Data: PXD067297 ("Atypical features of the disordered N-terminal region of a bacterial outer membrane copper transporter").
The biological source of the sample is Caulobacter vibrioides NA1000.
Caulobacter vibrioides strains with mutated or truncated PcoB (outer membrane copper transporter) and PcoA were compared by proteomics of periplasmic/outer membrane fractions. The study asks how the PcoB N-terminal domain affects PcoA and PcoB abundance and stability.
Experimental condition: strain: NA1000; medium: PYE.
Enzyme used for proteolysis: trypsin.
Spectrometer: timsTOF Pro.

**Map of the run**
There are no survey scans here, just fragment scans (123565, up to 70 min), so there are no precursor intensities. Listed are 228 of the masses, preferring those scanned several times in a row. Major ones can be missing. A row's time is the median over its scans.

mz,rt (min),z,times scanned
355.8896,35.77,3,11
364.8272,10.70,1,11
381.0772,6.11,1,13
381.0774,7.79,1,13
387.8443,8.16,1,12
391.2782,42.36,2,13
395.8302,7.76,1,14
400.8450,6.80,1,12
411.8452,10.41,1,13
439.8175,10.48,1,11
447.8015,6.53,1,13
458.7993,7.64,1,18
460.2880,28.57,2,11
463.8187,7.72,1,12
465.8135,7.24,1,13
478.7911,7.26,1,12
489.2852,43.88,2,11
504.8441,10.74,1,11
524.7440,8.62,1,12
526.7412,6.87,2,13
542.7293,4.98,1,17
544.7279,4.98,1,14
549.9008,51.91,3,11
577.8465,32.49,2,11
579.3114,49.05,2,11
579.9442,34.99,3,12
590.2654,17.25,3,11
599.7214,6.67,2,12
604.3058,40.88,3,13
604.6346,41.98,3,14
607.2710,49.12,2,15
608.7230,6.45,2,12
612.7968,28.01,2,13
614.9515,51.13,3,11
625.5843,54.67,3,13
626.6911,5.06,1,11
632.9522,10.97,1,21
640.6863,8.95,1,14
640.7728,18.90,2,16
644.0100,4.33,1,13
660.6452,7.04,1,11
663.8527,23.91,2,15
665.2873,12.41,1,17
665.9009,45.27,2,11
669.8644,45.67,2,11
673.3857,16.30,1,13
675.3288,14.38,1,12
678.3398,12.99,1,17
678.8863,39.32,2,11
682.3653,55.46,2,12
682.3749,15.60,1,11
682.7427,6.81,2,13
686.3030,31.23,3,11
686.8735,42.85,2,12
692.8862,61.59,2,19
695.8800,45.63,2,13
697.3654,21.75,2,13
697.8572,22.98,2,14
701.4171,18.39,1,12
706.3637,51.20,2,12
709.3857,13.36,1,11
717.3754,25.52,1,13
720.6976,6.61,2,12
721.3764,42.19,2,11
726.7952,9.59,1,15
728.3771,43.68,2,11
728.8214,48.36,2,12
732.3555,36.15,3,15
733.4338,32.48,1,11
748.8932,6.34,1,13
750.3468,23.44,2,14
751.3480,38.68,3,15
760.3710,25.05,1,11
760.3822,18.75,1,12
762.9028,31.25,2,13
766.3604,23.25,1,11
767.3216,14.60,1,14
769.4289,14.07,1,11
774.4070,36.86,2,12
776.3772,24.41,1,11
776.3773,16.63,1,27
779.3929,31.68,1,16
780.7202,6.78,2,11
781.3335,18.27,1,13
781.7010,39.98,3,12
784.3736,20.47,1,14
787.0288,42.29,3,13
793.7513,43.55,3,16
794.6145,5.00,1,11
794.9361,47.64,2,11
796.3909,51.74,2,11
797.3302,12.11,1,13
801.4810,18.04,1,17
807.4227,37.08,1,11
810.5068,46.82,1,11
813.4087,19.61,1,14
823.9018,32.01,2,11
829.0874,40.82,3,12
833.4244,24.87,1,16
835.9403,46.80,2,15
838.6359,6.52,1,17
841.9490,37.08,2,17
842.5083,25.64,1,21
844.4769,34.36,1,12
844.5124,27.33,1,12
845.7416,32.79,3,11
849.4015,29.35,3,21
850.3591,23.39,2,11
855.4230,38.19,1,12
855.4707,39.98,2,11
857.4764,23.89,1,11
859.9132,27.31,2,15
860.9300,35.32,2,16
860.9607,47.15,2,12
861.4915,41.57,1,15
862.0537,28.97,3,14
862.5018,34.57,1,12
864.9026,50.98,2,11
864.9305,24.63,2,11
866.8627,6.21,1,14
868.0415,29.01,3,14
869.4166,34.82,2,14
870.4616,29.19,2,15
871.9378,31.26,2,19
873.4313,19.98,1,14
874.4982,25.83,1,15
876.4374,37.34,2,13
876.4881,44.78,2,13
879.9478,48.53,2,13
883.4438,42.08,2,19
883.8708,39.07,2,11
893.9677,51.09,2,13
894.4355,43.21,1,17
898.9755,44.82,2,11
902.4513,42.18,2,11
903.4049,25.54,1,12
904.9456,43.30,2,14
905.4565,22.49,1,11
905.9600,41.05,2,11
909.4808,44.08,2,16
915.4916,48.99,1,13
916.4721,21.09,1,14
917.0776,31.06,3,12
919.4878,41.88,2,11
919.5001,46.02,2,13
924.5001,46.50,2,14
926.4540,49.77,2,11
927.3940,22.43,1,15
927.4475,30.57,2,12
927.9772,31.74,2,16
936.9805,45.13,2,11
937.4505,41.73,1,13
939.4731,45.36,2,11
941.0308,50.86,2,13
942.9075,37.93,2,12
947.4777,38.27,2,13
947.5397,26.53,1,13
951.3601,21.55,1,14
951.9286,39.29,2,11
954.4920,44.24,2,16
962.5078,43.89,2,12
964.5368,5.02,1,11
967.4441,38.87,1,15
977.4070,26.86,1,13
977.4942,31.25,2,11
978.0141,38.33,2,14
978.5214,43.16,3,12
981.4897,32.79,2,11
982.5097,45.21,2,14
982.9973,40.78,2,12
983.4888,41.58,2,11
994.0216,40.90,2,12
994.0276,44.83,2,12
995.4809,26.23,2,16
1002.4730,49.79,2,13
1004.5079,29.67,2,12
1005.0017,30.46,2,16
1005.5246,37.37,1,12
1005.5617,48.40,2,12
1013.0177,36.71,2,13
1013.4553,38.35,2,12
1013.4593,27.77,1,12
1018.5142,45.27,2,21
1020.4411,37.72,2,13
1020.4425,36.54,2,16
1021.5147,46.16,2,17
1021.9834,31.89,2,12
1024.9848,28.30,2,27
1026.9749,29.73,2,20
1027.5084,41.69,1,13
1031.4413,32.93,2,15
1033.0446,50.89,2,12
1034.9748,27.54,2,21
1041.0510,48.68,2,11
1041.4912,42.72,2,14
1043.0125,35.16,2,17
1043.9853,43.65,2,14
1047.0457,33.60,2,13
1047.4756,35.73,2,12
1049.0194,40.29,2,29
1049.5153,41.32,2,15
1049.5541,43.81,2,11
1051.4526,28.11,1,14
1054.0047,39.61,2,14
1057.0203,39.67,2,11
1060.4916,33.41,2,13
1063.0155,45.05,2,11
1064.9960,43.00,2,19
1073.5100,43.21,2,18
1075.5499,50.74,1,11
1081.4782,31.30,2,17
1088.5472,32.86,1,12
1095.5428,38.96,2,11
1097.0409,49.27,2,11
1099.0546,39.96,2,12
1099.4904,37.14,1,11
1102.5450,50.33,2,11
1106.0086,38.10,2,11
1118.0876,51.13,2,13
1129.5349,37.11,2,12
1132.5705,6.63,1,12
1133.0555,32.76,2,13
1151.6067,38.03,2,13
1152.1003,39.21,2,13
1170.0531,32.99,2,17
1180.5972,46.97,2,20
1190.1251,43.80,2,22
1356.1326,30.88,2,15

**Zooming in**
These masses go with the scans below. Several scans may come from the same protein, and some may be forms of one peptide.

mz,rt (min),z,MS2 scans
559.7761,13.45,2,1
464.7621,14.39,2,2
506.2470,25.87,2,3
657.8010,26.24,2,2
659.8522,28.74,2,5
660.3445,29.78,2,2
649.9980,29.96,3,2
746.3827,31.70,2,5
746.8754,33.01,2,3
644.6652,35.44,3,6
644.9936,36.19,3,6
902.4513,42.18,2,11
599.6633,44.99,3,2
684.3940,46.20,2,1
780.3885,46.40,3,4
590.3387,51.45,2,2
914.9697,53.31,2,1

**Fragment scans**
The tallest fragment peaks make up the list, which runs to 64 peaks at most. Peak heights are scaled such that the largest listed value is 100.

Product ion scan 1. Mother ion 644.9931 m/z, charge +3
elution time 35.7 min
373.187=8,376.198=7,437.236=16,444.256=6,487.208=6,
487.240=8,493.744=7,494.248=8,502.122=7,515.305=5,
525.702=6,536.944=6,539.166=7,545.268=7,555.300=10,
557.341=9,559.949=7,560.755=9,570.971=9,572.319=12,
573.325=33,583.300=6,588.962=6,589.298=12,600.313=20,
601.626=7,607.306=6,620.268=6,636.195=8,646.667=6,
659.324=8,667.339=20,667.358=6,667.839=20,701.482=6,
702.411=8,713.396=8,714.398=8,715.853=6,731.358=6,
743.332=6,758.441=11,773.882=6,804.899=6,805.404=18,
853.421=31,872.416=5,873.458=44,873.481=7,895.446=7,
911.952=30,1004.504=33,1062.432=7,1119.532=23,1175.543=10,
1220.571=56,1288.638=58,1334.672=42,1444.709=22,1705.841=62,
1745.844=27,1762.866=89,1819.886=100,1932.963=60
Fragment ions:
573.33  y5
758.44  y7 +GK
873.46  y8 +N(deam)
437.24  y8++
1004.50  y9 +M
1119.53  y10 +D
1220.57  y11 +T
667.34  y12++ +L
731.36  y13++ +Q
804.90  y14++ +F
1705.84  y15 +P
853.42  y15++
1762.87  y16 +G
1819.89  y17 +G
600.31  b6
713.40  b7 +L
1175.54  b11
494.25  y9-NH3++
1444.71  y13-NH3
1745.84  y16-NH3
572.32  a6
1932.96  prec
373.19  internal PFQ
667.84  y12++ isotope
Assignment: IGGPFQLTDMN(deam)GKPVTEK
P(correct): 99%
From: SCO1/SenC family protein (CCNA_03618, A0A0H3CC20)

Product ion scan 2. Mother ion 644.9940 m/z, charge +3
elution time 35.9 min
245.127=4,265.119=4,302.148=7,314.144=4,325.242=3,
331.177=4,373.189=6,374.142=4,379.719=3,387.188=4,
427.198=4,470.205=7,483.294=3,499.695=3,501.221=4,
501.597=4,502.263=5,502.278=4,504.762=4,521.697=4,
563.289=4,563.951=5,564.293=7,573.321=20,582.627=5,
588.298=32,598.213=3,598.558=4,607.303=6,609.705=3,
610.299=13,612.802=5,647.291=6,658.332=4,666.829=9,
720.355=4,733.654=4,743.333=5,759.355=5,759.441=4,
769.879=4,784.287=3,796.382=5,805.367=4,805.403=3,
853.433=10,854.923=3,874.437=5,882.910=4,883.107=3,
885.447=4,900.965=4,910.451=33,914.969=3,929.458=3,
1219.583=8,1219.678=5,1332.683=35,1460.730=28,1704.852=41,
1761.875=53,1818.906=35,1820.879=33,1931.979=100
Fragment ions:
573.32  y5
379.72  y7++ +GK
502.26  y9++ +MN
1219.58  y11 +TD
610.30  y11++
1332.68  y12 +L
666.83  y12++
853.43  y15++ +PFQ(deam)
910.45  y17++ +GG
607.30  y17+++
658.33  y12-NH3++
796.38  y14-NH3++
720.36  b14-H2O++
769.88  b15-H2O++
302.15  internal GPF
588.30  internal PFQ(deam)LT
Assignment: IGGPFQ(deam)LTDMNGKPVTEK
P(correct): 50%
Other candidates: IGGPFQLTDMNGKPVTEK as its M+1 isotope - 5%; none of these - 45%
The extra dalton could be deamidation or an isotope peak.
From: SCO1/SenC family protein (CCNA_03618, A0A0H3CC20), if the peptide is right

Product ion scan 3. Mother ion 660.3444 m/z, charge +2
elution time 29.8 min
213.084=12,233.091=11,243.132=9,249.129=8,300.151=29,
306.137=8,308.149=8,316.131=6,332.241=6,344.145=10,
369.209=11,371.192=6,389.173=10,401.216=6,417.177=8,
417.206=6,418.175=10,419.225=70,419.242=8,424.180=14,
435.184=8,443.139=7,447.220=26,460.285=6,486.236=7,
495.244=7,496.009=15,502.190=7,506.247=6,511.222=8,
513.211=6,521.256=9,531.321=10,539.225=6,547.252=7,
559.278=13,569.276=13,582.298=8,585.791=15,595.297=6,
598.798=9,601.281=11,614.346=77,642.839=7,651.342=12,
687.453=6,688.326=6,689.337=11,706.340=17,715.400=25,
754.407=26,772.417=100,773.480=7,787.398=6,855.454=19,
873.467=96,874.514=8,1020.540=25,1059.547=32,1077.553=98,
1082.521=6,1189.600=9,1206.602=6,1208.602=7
Fragment ions:
614.35  y6
715.40  y7 +T
772.42  y8 +G
873.47  y9 +T
1020.54  y10 +F
1077.55  y11 +G
1206.60  y12 +Q(deam)
243.13  b2 +IQ(deam)
300.15  b3 +G
447.22  b4 +F
706.34  b7 +TGT
754.41  y8-H2O
855.45  y9-H2O
1059.55  y11-H2O
595.30  y12-NH3++
688.33  b7-H2O
419.23  a4
651.34  prec-H2O++
213.08  internal PD
371.19  internal DAIA
435.18  internal Q(deam)GFT
Assignment: IQ(deam)GFTGTPDAIAK
P(correct): 98%
From: SCO1/SenC family protein (CCNA_03618, A0A0H3CC20)

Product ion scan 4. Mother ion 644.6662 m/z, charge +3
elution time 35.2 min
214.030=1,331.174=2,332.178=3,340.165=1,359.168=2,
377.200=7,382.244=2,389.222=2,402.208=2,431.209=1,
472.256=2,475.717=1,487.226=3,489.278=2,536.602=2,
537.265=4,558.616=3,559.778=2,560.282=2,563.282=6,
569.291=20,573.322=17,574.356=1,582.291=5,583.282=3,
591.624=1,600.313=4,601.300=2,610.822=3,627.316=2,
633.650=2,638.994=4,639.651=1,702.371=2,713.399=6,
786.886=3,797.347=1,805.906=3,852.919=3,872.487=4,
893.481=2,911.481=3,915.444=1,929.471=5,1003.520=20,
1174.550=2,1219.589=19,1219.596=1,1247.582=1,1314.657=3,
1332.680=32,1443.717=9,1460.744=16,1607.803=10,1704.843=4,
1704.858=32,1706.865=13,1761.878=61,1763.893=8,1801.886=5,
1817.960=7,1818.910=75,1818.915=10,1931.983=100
Relative to scan 1, this peptide measures about 0.98 Da lighter. Recurring here: that scan's b6, b7 and y5. Shifted by that mass: that scan's b11 to 1174.55, y8 to 872.49, y9 to 1003.52, y11 to 1219.60, y15 to 1704.86.
Fragment ions:
377.20  y3 +TEK
573.32  y5 +PV
872.49  y8 +NGK
1003.52  y9 +M
559.78  y10++ +D
1219.60  y11 +T
1332.68  y12 +L
1460.74  y13 +Q
1607.80  y14 +F
1704.86  y15 +P
1761.88  y16 +G
1818.91  y17 +G
472.26  b5
600.31  b6 +Q
713.40  b7 +L
929.47  b9 +TD
1174.55  b11 +MN
601.30  y11-H2O++
1314.66  y12-H2O
1443.72  y13-NH3
1801.89  y17-NH3
583.28  b6-NH3
638.99  prec-NH3+++
1931.98  prec
359.17  internal GGPF
382.24  internal GKPV
431.21  internal MNGK
560.28  y10++ isotope
Assignment: IGGPFQLTDMNGKPVTEK
P(correct): 99%
From: SCO1/SenC family protein (CCNA_03618, A0A0H3CC20)

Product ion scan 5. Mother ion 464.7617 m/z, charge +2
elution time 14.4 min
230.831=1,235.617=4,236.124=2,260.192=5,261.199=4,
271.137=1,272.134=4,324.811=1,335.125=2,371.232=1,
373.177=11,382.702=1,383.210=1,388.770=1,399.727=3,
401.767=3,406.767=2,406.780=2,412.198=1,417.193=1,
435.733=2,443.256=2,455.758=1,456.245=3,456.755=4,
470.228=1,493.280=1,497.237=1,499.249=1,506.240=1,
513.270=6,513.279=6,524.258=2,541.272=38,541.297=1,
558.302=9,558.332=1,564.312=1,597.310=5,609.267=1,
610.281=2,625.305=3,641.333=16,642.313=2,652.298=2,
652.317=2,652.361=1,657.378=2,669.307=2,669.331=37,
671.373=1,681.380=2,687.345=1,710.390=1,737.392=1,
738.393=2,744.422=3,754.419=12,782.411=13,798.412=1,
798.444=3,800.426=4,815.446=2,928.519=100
Fragment ions:
260.19  y2 +LK
657.38  y6
272.13  b2 +RD
373.18  b3 +T
470.23  b4 +P
235.62  b4++
541.27  b5 +A
271.14  b5++
669.33  b6 +Q
782.41  b7 +L
371.23  y3-NH3
754.42  y7-H2O
652.30  b6-NH3
382.70  b7-H2O++
513.27  a5
641.33  a6
455.76  prec-H2O++
456.25  prec-NH3++
Assignment: RDTPAQLK
P(correct): 95%
From: SCO1/SenC family protein (CCNA_03618, A0A0H3CC20)

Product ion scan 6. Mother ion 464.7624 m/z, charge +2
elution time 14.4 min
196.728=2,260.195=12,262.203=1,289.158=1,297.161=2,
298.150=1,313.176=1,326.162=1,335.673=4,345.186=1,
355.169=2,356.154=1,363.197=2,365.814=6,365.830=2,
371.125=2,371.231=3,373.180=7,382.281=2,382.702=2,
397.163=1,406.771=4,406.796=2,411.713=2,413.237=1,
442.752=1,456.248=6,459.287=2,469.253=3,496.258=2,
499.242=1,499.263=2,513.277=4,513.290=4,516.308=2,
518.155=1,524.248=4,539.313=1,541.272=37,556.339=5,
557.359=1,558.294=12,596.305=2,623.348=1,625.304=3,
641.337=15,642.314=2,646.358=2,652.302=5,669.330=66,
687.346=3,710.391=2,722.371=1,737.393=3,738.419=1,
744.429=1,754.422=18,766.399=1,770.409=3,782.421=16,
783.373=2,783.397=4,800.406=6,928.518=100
Same precursor as scan 5 and at about the same time. Shared peaks include that scan's b3, b5, b6, b7 and y2.
Fragment ions:
260.20  y2 +LK
459.29  y4 +AQ
556.34  y5 +P
373.18  b3 +RDT
541.27  b5 +PA
669.33  b6 +Q
782.42  b7 +L
371.23  y3-NH3
539.31  y5-NH3
754.42  y7-H2O
355.17  b3-H2O
356.15  b3-NH3
524.25  b5-NH3
652.30  b6-NH3
326.16  b6-H2O++
382.70  b7-H2O++
345.19  a3
513.28  a5
641.34  a6
456.25  prec-NH3++
928.52  prec
Assignment: RDTPAQLK
P(correct): 98%
From: SCO1/SenC family protein (CCNA_03618, A0A0H3CC20)

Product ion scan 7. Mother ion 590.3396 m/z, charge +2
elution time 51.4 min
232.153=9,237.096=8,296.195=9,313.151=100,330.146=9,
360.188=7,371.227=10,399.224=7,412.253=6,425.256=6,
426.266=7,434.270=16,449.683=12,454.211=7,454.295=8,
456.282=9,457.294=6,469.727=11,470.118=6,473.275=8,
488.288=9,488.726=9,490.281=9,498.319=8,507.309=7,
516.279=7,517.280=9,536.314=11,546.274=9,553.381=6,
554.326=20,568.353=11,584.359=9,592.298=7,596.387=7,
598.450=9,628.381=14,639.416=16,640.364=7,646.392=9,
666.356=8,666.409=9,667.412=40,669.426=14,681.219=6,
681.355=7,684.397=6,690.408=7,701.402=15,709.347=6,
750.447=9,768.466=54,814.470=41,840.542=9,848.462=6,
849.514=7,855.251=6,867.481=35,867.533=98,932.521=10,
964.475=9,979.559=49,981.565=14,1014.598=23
Fragment ions:
313.15  y2 +FF
681.36  y6
979.56  y9 +LGK
490.28  y9++
371.23  b4
596.39  b6 +KP
768.47  b8 +TA
867.53  b9 +V
434.27  b9++
1014.60  b10 +F
848.46  y8-H2O
296.20  b3-H2O
750.45  b8-H2O
849.51  b9-H2O
425.26  b9-H2O++
516.28  internal PTAVF
Assignment: SLLGKPTAVFF
P(correct): 99%
From: SCO1/SenC family protein (CCNA_03618, A0A0H3CC20)

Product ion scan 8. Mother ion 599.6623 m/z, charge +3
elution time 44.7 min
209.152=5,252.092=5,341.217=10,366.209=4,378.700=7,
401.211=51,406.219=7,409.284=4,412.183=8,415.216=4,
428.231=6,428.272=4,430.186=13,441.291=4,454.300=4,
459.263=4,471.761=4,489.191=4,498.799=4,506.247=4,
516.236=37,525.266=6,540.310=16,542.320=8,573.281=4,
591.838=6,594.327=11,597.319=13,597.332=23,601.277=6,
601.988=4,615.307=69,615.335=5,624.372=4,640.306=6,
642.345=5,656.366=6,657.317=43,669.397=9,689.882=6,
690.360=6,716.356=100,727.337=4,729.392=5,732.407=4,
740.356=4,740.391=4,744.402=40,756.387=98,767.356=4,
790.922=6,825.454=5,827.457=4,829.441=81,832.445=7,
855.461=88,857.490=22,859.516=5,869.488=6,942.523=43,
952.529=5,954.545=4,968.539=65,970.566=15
Fragment ions:
401.21  y3 +PER
516.24  y4 +D
615.31  y5 +V
716.36  y6 +T
829.44  y7 +I
415.22  y7++
942.52  y8 +L
471.76  y8++
430.19  b4
657.32  b6 +LN
756.39  b7 +V
378.70  b7++
855.46  b8 +V
428.23  b8++
968.54  b9 +L
591.84  b11++ +IT
406.22  y7-H2O++
412.18  b4-H2O
525.27  b5-H2O
689.88  b13-H2O++
827.46  a8
Assignment: DADKLNVVLITVDPER
P(correct): 99%
From: SCO1/SenC family protein (CCNA_03618, A0A0H3CC20)

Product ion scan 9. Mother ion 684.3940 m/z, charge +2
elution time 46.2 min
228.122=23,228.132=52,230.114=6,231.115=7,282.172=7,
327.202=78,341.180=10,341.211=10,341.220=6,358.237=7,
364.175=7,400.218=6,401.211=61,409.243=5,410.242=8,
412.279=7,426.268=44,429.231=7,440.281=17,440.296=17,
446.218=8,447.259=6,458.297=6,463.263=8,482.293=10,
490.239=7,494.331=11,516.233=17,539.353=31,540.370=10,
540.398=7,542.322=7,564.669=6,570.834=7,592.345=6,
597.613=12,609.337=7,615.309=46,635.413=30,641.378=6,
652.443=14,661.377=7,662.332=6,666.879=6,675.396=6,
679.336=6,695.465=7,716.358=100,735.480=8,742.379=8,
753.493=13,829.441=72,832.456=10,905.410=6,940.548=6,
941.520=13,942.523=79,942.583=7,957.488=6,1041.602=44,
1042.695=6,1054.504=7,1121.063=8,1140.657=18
Compared with scan 8, the neutral mass is about 429.19 Da lighter. Shared peaks include scan 8's y3, y4, y5, y6, y7 and y8. Moved by the same mass: scan 8's b6 to 228.13 (b2 here), b7 to 327.20 (b3 here), b8 to 426.27 (b4 here), b9 to 539.35 (b5 here).
Fragment ions:
401.21  y3 +PER
516.23  y4 +D
615.31  y5 +V
716.36  y6 +T
829.44  y7 +I
942.52  y8 +L
1041.60  y9 +V
1140.66  y10 +V
570.83  y10++
228.13  b2 +LN
327.20  b3 +V
426.27  b4 +V
539.35  b5 +L
652.44  b6 +I
753.49  b7 +T
409.24  b4-NH3
635.41  b6-NH3
735.48  b7-H2O
675.40  prec-H2O++
429.23  internal ITVD
Assignment: LNVVLITVDPER
P(correct): 99%
From: SCO1/SenC family protein (CCNA_03618, A0A0H3CC20)

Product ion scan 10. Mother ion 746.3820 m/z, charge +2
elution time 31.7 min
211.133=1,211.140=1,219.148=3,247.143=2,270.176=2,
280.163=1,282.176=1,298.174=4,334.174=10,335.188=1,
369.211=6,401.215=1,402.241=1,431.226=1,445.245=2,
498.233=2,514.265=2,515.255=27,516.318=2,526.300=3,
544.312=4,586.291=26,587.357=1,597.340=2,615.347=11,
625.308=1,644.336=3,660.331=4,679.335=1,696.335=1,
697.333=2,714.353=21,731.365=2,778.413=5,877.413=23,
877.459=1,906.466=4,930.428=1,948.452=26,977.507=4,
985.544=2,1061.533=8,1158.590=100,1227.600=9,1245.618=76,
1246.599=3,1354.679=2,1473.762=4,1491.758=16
Fragment ions:
515.26  y4
586.29  y5 +A
714.35  y6 +Q
877.41  y7 +Y
948.45  y8 +A
1061.53  y9 +I
1158.59  y10 +P
1245.62  y11 +S
247.14  b2 +FV
334.17  b3 +S
431.23  b4 +P
544.31  b5 +I
615.35  b6 +A
778.41  b7 +Y
906.47  b8 +Q
977.51  b9 +A
498.23  y4-NH3
696.34  y6-H2O
1227.60  y11-H2O
526.30  b5-H2O
597.34  b6-H2O
219.15  a2
516.32  a5
587.36  a6
1491.76  prec
280.16  internal SPI-H2O
298.17  internal SPI
369.21  internal SPIA
445.25  internal PIAY
644.34  internal PIAYQA
Assignment: FVSPIAYQAPQDR
P(correct): 99%
From: SCO1/SenC family protein (CCNA_03618, A0A0H3CC20)

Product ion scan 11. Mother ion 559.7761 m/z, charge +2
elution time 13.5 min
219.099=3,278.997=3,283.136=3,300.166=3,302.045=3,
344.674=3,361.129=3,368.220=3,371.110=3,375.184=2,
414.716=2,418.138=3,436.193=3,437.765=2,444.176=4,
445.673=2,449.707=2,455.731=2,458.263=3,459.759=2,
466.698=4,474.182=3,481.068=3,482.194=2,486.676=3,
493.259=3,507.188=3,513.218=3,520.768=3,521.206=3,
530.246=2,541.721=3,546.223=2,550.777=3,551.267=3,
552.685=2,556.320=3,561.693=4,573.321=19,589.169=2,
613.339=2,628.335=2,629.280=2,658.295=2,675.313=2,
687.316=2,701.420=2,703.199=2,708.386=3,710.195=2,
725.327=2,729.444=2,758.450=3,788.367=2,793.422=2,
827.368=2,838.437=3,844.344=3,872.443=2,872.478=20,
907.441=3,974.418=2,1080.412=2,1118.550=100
Fragment ions:
573.32  y5
701.42  y6 +K
758.45  y7 +G
872.48  y8 +N
418.14  b4
458.26  y4-H2O
493.26  y9-H2O++
725.33  b7-NH3
550.78  prec-H2O++
551.27  prec-NH3++
1118.55  prec
300.17  internal NGK
Assignment: DMNGKPVTEK
P(correct): 65%
Other candidates: none of these - 35%
From: SCO1/SenC family protein (CCNA_03618, A0A0H3CC20), if the peptide is right

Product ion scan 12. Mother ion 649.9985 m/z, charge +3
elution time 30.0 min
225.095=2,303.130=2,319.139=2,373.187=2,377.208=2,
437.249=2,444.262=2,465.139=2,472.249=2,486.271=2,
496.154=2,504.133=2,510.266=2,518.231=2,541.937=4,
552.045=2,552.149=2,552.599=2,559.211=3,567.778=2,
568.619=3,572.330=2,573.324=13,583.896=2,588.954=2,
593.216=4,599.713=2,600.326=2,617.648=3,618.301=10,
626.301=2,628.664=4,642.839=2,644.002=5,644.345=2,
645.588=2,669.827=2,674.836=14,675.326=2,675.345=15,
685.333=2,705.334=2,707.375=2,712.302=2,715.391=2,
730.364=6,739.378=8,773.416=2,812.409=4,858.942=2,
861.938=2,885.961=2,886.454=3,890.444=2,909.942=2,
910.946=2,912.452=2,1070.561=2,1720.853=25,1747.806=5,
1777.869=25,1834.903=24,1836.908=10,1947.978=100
Relative to scan 4, this peptide measures about 16.00 Da heavier. Recurring here: scan 4's b5, b6, y3 and y5. Moved by the same mass, divided by the ion's charge: that scan's y10++ to 567.78, y15 to 1720.85, y16 to 1777.87, y17 to 1834.90.
Fragment ions:
377.21  y3 +TEK
573.32  y5 +PV
510.27  y9++
567.78  y10++ +D
618.30  y11++ +T
674.84  y12++ +L
812.41  y14++ +FQ
1720.85  y15 +P
1777.87  y16 +G
1834.90  y17 +G
472.25  b5
600.33  b6 +Q
730.36  y13-NH3++
912.45  b9-NH3
444.26  a5
628.66  prec-CH4SO+++
644.00  prec-H2O+++
1947.98  prec
373.19  internal PFQ
486.27  internal PFQL
Assignment: IGGPFQLTDM(ox)NGKPVTEK
P(correct): 99%
From: SCO1/SenC family protein (CCNA_03618, A0A0H3CC20)

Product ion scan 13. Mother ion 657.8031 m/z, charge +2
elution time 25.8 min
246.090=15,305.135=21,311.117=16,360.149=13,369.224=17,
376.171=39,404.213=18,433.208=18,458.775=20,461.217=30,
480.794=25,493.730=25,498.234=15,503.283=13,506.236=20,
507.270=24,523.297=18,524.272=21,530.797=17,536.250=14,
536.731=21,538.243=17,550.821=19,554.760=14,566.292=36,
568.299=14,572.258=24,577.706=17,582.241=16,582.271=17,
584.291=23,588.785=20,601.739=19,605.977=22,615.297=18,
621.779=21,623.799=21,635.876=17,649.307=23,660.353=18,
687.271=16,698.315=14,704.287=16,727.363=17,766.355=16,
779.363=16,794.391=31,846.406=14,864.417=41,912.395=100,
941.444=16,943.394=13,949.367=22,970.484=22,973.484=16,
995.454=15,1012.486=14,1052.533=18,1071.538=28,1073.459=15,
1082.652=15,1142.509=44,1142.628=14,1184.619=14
Fragment ions:
376.17  y3 +LDE
698.32  y6 +HGQ
912.40  y8 +DV
506.24  y9++ +V
1142.51  y10 +M
1052.53  b10
779.36  y7-H2O
461.22  b9-H2O++
Assignment: TAMVDVHGQLDE
P(correct): 98%
From: Uncharacterized protein (CCNA_03325, A0A0H3CBB1)

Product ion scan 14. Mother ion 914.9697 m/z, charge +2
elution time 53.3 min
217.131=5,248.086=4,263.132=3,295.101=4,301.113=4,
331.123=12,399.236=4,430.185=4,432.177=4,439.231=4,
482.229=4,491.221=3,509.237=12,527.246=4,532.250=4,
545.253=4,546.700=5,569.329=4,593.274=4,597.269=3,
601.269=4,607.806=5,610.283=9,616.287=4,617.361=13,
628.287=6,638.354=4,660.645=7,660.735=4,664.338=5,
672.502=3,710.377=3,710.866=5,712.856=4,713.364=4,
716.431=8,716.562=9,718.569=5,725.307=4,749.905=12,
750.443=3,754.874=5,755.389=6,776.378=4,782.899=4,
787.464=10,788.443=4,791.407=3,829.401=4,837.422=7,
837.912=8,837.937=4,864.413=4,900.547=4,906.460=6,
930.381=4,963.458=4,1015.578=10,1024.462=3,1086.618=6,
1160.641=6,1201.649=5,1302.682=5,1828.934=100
Fragment ions:
617.36  y5
716.43  y6 +V
787.46  y7 +A
900.55  y8 +L
1015.58  y9 +D
1086.62  y10 +A
1201.65  y11 +D
1302.68  y12 +T
749.91  y14++ +PV
331.12  b4
527.25  b6 +PV
628.29  b7 +T
509.24  b6-H2O
610.28  b7-H2O
725.31  b8-H2O
1024.46  b11-H2O
906.46  prec-NH3++
1828.93  prec
Assignment: EGGSPVTDADLAVDTLLR
P(correct): 99%
From: 3'-phosphoadenosine-5'-phosphosulfate (PAPS) 3'-phosphatase family protein (CCNA_00310, A0A0H3C399)

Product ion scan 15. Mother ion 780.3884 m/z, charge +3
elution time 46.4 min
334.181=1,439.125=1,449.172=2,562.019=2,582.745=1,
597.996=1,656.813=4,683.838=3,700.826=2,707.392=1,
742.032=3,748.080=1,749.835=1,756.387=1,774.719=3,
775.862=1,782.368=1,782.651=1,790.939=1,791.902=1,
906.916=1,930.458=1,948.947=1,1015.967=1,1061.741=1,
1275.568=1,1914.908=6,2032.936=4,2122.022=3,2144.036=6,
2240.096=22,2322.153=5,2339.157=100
Fragment ions:
756.39  y6
683.84  y12++
1914.91  y18
2240.10  y21 +PLD
656.81  b13++
930.46  b18++
2122.02  b20 +FD
948.95  y18-H2O++
774.72  prec-NH3+++
2339.16  prec
Assignment: VPLDGGGYTIDHSSAIYLFDAK
P(correct): 90%
From: SCO1/SenC family protein (CCNA_03618, A0A0H3CC20)

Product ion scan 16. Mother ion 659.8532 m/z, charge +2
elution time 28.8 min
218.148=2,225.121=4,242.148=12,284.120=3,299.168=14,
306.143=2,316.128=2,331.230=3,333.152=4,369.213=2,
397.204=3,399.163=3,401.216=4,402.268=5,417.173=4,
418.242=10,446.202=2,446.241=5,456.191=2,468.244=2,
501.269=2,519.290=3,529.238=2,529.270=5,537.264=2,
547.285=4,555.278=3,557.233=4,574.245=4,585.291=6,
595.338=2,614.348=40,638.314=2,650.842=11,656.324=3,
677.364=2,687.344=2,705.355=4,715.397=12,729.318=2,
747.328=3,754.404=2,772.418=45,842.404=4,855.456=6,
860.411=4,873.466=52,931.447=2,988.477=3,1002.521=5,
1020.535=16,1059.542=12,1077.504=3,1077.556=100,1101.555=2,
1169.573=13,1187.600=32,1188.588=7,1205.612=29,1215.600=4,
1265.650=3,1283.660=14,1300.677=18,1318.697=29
Relative to scan 3, this peptide measures about 0.98 Da lighter. Recurring here: scan 3's y6, y7, y8, y9, y10 and y11. Moved by the same mass: scan 3's b2 to 242.15, b3 to 299.17, b4 to 446.24, b7 to 705.36, y12 to 1205.61.
Fragment ions:
218.15  y2 +AK
331.23  y3 +I
402.27  y4 +A
614.35  y6 +PD
715.40  y7 +T
772.42  y8 +G
873.47  y9 +T
1020.54  y10 +F
1077.56  y11 +G
1205.61  y12 +Q
242.15  b2 +IQ
299.17  b3 +G
446.24  b4 +F
547.29  b5 +T
705.36  b7 +GT
988.48  b10 +PDA
1101.56  b11 +I
754.40  y8-H2O
855.46  y9-H2O
1002.52  y10-H2O
1059.54  y11-H2O
1187.60  y12-H2O
1188.59  y12-NH3
225.12  b2-NH3
529.27  b5-H2O
687.34  b7-H2O
418.24  a4
519.29  a5
677.36  a7
650.84  prec-H2O++
1318.70  prec
306.14  internal GFT
397.20  internal PDAI
468.24  internal PDAIA
Assignment: IQGFTGTPDAIAK
P(correct): 99%
From: SCO1/SenC family protein (CCNA_03618, A0A0H3CC20)

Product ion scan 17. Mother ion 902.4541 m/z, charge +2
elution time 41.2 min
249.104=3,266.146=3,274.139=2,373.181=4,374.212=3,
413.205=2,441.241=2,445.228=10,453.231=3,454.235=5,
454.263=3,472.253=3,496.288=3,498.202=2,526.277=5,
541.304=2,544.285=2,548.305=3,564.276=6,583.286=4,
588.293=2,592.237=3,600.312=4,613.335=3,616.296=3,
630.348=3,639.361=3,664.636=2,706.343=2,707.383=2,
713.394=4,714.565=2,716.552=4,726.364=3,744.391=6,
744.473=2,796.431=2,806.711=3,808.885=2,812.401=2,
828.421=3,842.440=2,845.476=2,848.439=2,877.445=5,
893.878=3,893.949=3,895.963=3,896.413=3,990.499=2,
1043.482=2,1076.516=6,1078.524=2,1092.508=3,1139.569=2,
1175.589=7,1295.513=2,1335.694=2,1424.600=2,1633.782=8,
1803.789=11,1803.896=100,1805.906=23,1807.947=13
Relative to scan 4, the neutral mass is about 128.08 Da lighter. The peaks in common include scan 4's b5, b6 and b7. Moved by the same mass: scan 4's y5 to 445.23 (y4 here), y8 to 744.39 (y7 here), y16 to 1633.78 (y15 here).
Fragment ions:
249.10  y2 +TE
445.23  y4 +PV
630.35  y6 +GK
744.39  y7 +N
1633.78  y15
472.25  b5
600.31  b6 +Q
713.39  b7 +L
808.89  y15-NH3++
583.29  b6-NH3
796.43  b8-H2O
1043.48  b10-NH3
1803.90  prec
Assignment: IGGPFQLTDMNGKPVTE
P(correct): 99%
From: SCO1/SenC family protein (CCNA_03618, A0A0H3CC20)

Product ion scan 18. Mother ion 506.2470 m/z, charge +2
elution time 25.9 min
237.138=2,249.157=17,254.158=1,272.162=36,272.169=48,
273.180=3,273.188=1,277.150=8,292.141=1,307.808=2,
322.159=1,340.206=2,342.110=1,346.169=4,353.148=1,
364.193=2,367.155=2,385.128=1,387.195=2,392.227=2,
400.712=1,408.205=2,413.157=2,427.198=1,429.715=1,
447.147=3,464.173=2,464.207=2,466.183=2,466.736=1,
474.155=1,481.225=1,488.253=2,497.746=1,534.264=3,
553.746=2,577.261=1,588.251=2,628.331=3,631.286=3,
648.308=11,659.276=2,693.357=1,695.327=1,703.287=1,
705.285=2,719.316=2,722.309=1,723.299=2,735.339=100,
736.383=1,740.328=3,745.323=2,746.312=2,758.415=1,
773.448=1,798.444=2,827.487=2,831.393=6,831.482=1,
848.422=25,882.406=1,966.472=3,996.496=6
Fragment ions:
272.17  y2 +PR
387.20  y3 +D
534.26  y4 +F
648.31  y5 +N
735.34  y6 +S
848.42  y7 +L
277.15  b2 +YL
364.19  b3 +S
740.33  b6 +NFD
254.16  y2-H2O
631.29  y5-NH3
831.39  y7-NH3
346.17  b3-H2O
722.31  b6-H2O
723.30  b6-NH3
249.16  a2
464.17  internal SNFD
Assignment: YLSNFDPR
P(correct): 99%
From: SCO1/SenC family protein (CCNA_03618, A0A0H3CC20)

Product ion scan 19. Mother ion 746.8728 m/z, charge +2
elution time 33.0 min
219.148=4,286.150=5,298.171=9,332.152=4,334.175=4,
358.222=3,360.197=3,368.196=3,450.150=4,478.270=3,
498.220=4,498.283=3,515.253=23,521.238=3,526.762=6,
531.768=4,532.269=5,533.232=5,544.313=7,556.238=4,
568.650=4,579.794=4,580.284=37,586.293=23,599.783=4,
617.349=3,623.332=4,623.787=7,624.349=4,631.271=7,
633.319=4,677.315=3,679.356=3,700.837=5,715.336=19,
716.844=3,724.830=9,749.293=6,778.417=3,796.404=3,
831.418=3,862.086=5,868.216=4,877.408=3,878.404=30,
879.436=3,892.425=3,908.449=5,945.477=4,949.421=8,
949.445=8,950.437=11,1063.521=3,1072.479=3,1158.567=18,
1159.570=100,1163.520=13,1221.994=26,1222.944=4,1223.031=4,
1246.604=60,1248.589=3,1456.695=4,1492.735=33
Compared with scan 10, the neutral mass is about 0.98 Da heavier. Shared peaks include scan 10's b3, b5, b7, y4 and y5. Shifted by that mass: scan 10's y6 to 715.34, y7 to 878.40, y8 to 949.45, y10 to 1159.57, y11 to 1246.60.
Fragment ions:
515.25  y4
586.29  y5 +A
715.34  y6 +Q(deam)
878.40  y7 +Y
949.45  y8 +A
531.77  y9++ +I
1159.57  y10 +P
580.28  y10++
1246.60  y11 +S
334.18  b3 +FVS
544.31  b5 +PI
778.42  b7 +AY
219.15  a2
1492.74  prec
532.27  y9++ isotope
Assignment: FVSPIAYQ(deam)APQDR
P(correct): 99%
From: SCO1/SenC family protein (CCNA_03618, A0A0H3CC20)

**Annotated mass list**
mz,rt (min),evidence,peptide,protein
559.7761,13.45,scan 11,DMNGKPVTEK (uncertain),"SCO1/SenC family protein (A0A0H3CC20), if the peptide is right"
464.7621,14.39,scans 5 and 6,RDTPAQLK,SCO1/SenC family protein (A0A0H3CC20)
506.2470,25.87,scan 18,YLSNFDPR,SCO1/SenC family protein (A0A0H3CC20)
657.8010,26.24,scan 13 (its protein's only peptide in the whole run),TAMVDVHGQLDE,Uncharacterized protein (A0A0H3CBB1) (rests on one peptide)
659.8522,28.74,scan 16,IQGFTGTPDAIAK,SCO1/SenC family protein (A0A0H3CC20)
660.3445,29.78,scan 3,IQ(deam)GFTGTPDAIAK,SCO1/SenC family protein (A0A0H3CC20)
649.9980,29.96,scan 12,IGGPFQLTDM(ox)NGKPVTEK,SCO1/SenC family protein (A0A0H3CC20)
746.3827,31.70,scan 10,FVSPIAYQAPQDR,SCO1/SenC family protein (A0A0H3CC20)
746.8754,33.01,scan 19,FVSPIAYQ(deam)APQDR,SCO1/SenC family protein (A0A0H3CC20)
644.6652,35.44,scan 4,IGGPFQLTDMNGKPVTEK,SCO1/SenC family protein (A0A0H3CC20)
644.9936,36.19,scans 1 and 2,IGGPFQLTDMN(deam)GKPVTEK,SCO1/SenC family protein (A0A0H3CC20)
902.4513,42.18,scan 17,IGGPFQLTDMNGKPVTE,SCO1/SenC family protein (A0A0H3CC20)
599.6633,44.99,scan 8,DADKLNVVLITVDPER,SCO1/SenC family protein (A0A0H3CC20)
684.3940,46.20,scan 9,LNVVLITVDPER,SCO1/SenC family protein (A0A0H3CC20)
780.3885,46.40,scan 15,VPLDGGGYTIDHSSAIYLFDAK,SCO1/SenC family protein (A0A0H3CC20)
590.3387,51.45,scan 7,SLLGKPTAVFF,SCO1/SenC family protein (A0A0H3CC20)
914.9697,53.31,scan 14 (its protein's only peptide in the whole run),EGGSPVTDADLAVDTLLR,3'-phosphoadenosine-5'-phosphosulfate (PAPS) 3'-phosphatase family protein (A0A0H3C399) (rests on one peptide)

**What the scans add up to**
- Scans 1, 3, 4, 5, 6, 7, 8, 9, 10, 12, 15, 16, 17, 18 and 19: 10 peptides of SCO1/SenC family protein (CCNA_03618, A0A0H3CC20). These scans cover residues 34-62, 88-110, 112-132, 144-165 and 168-180 of its 190 residues. Scans 2 and 11 may belong here too.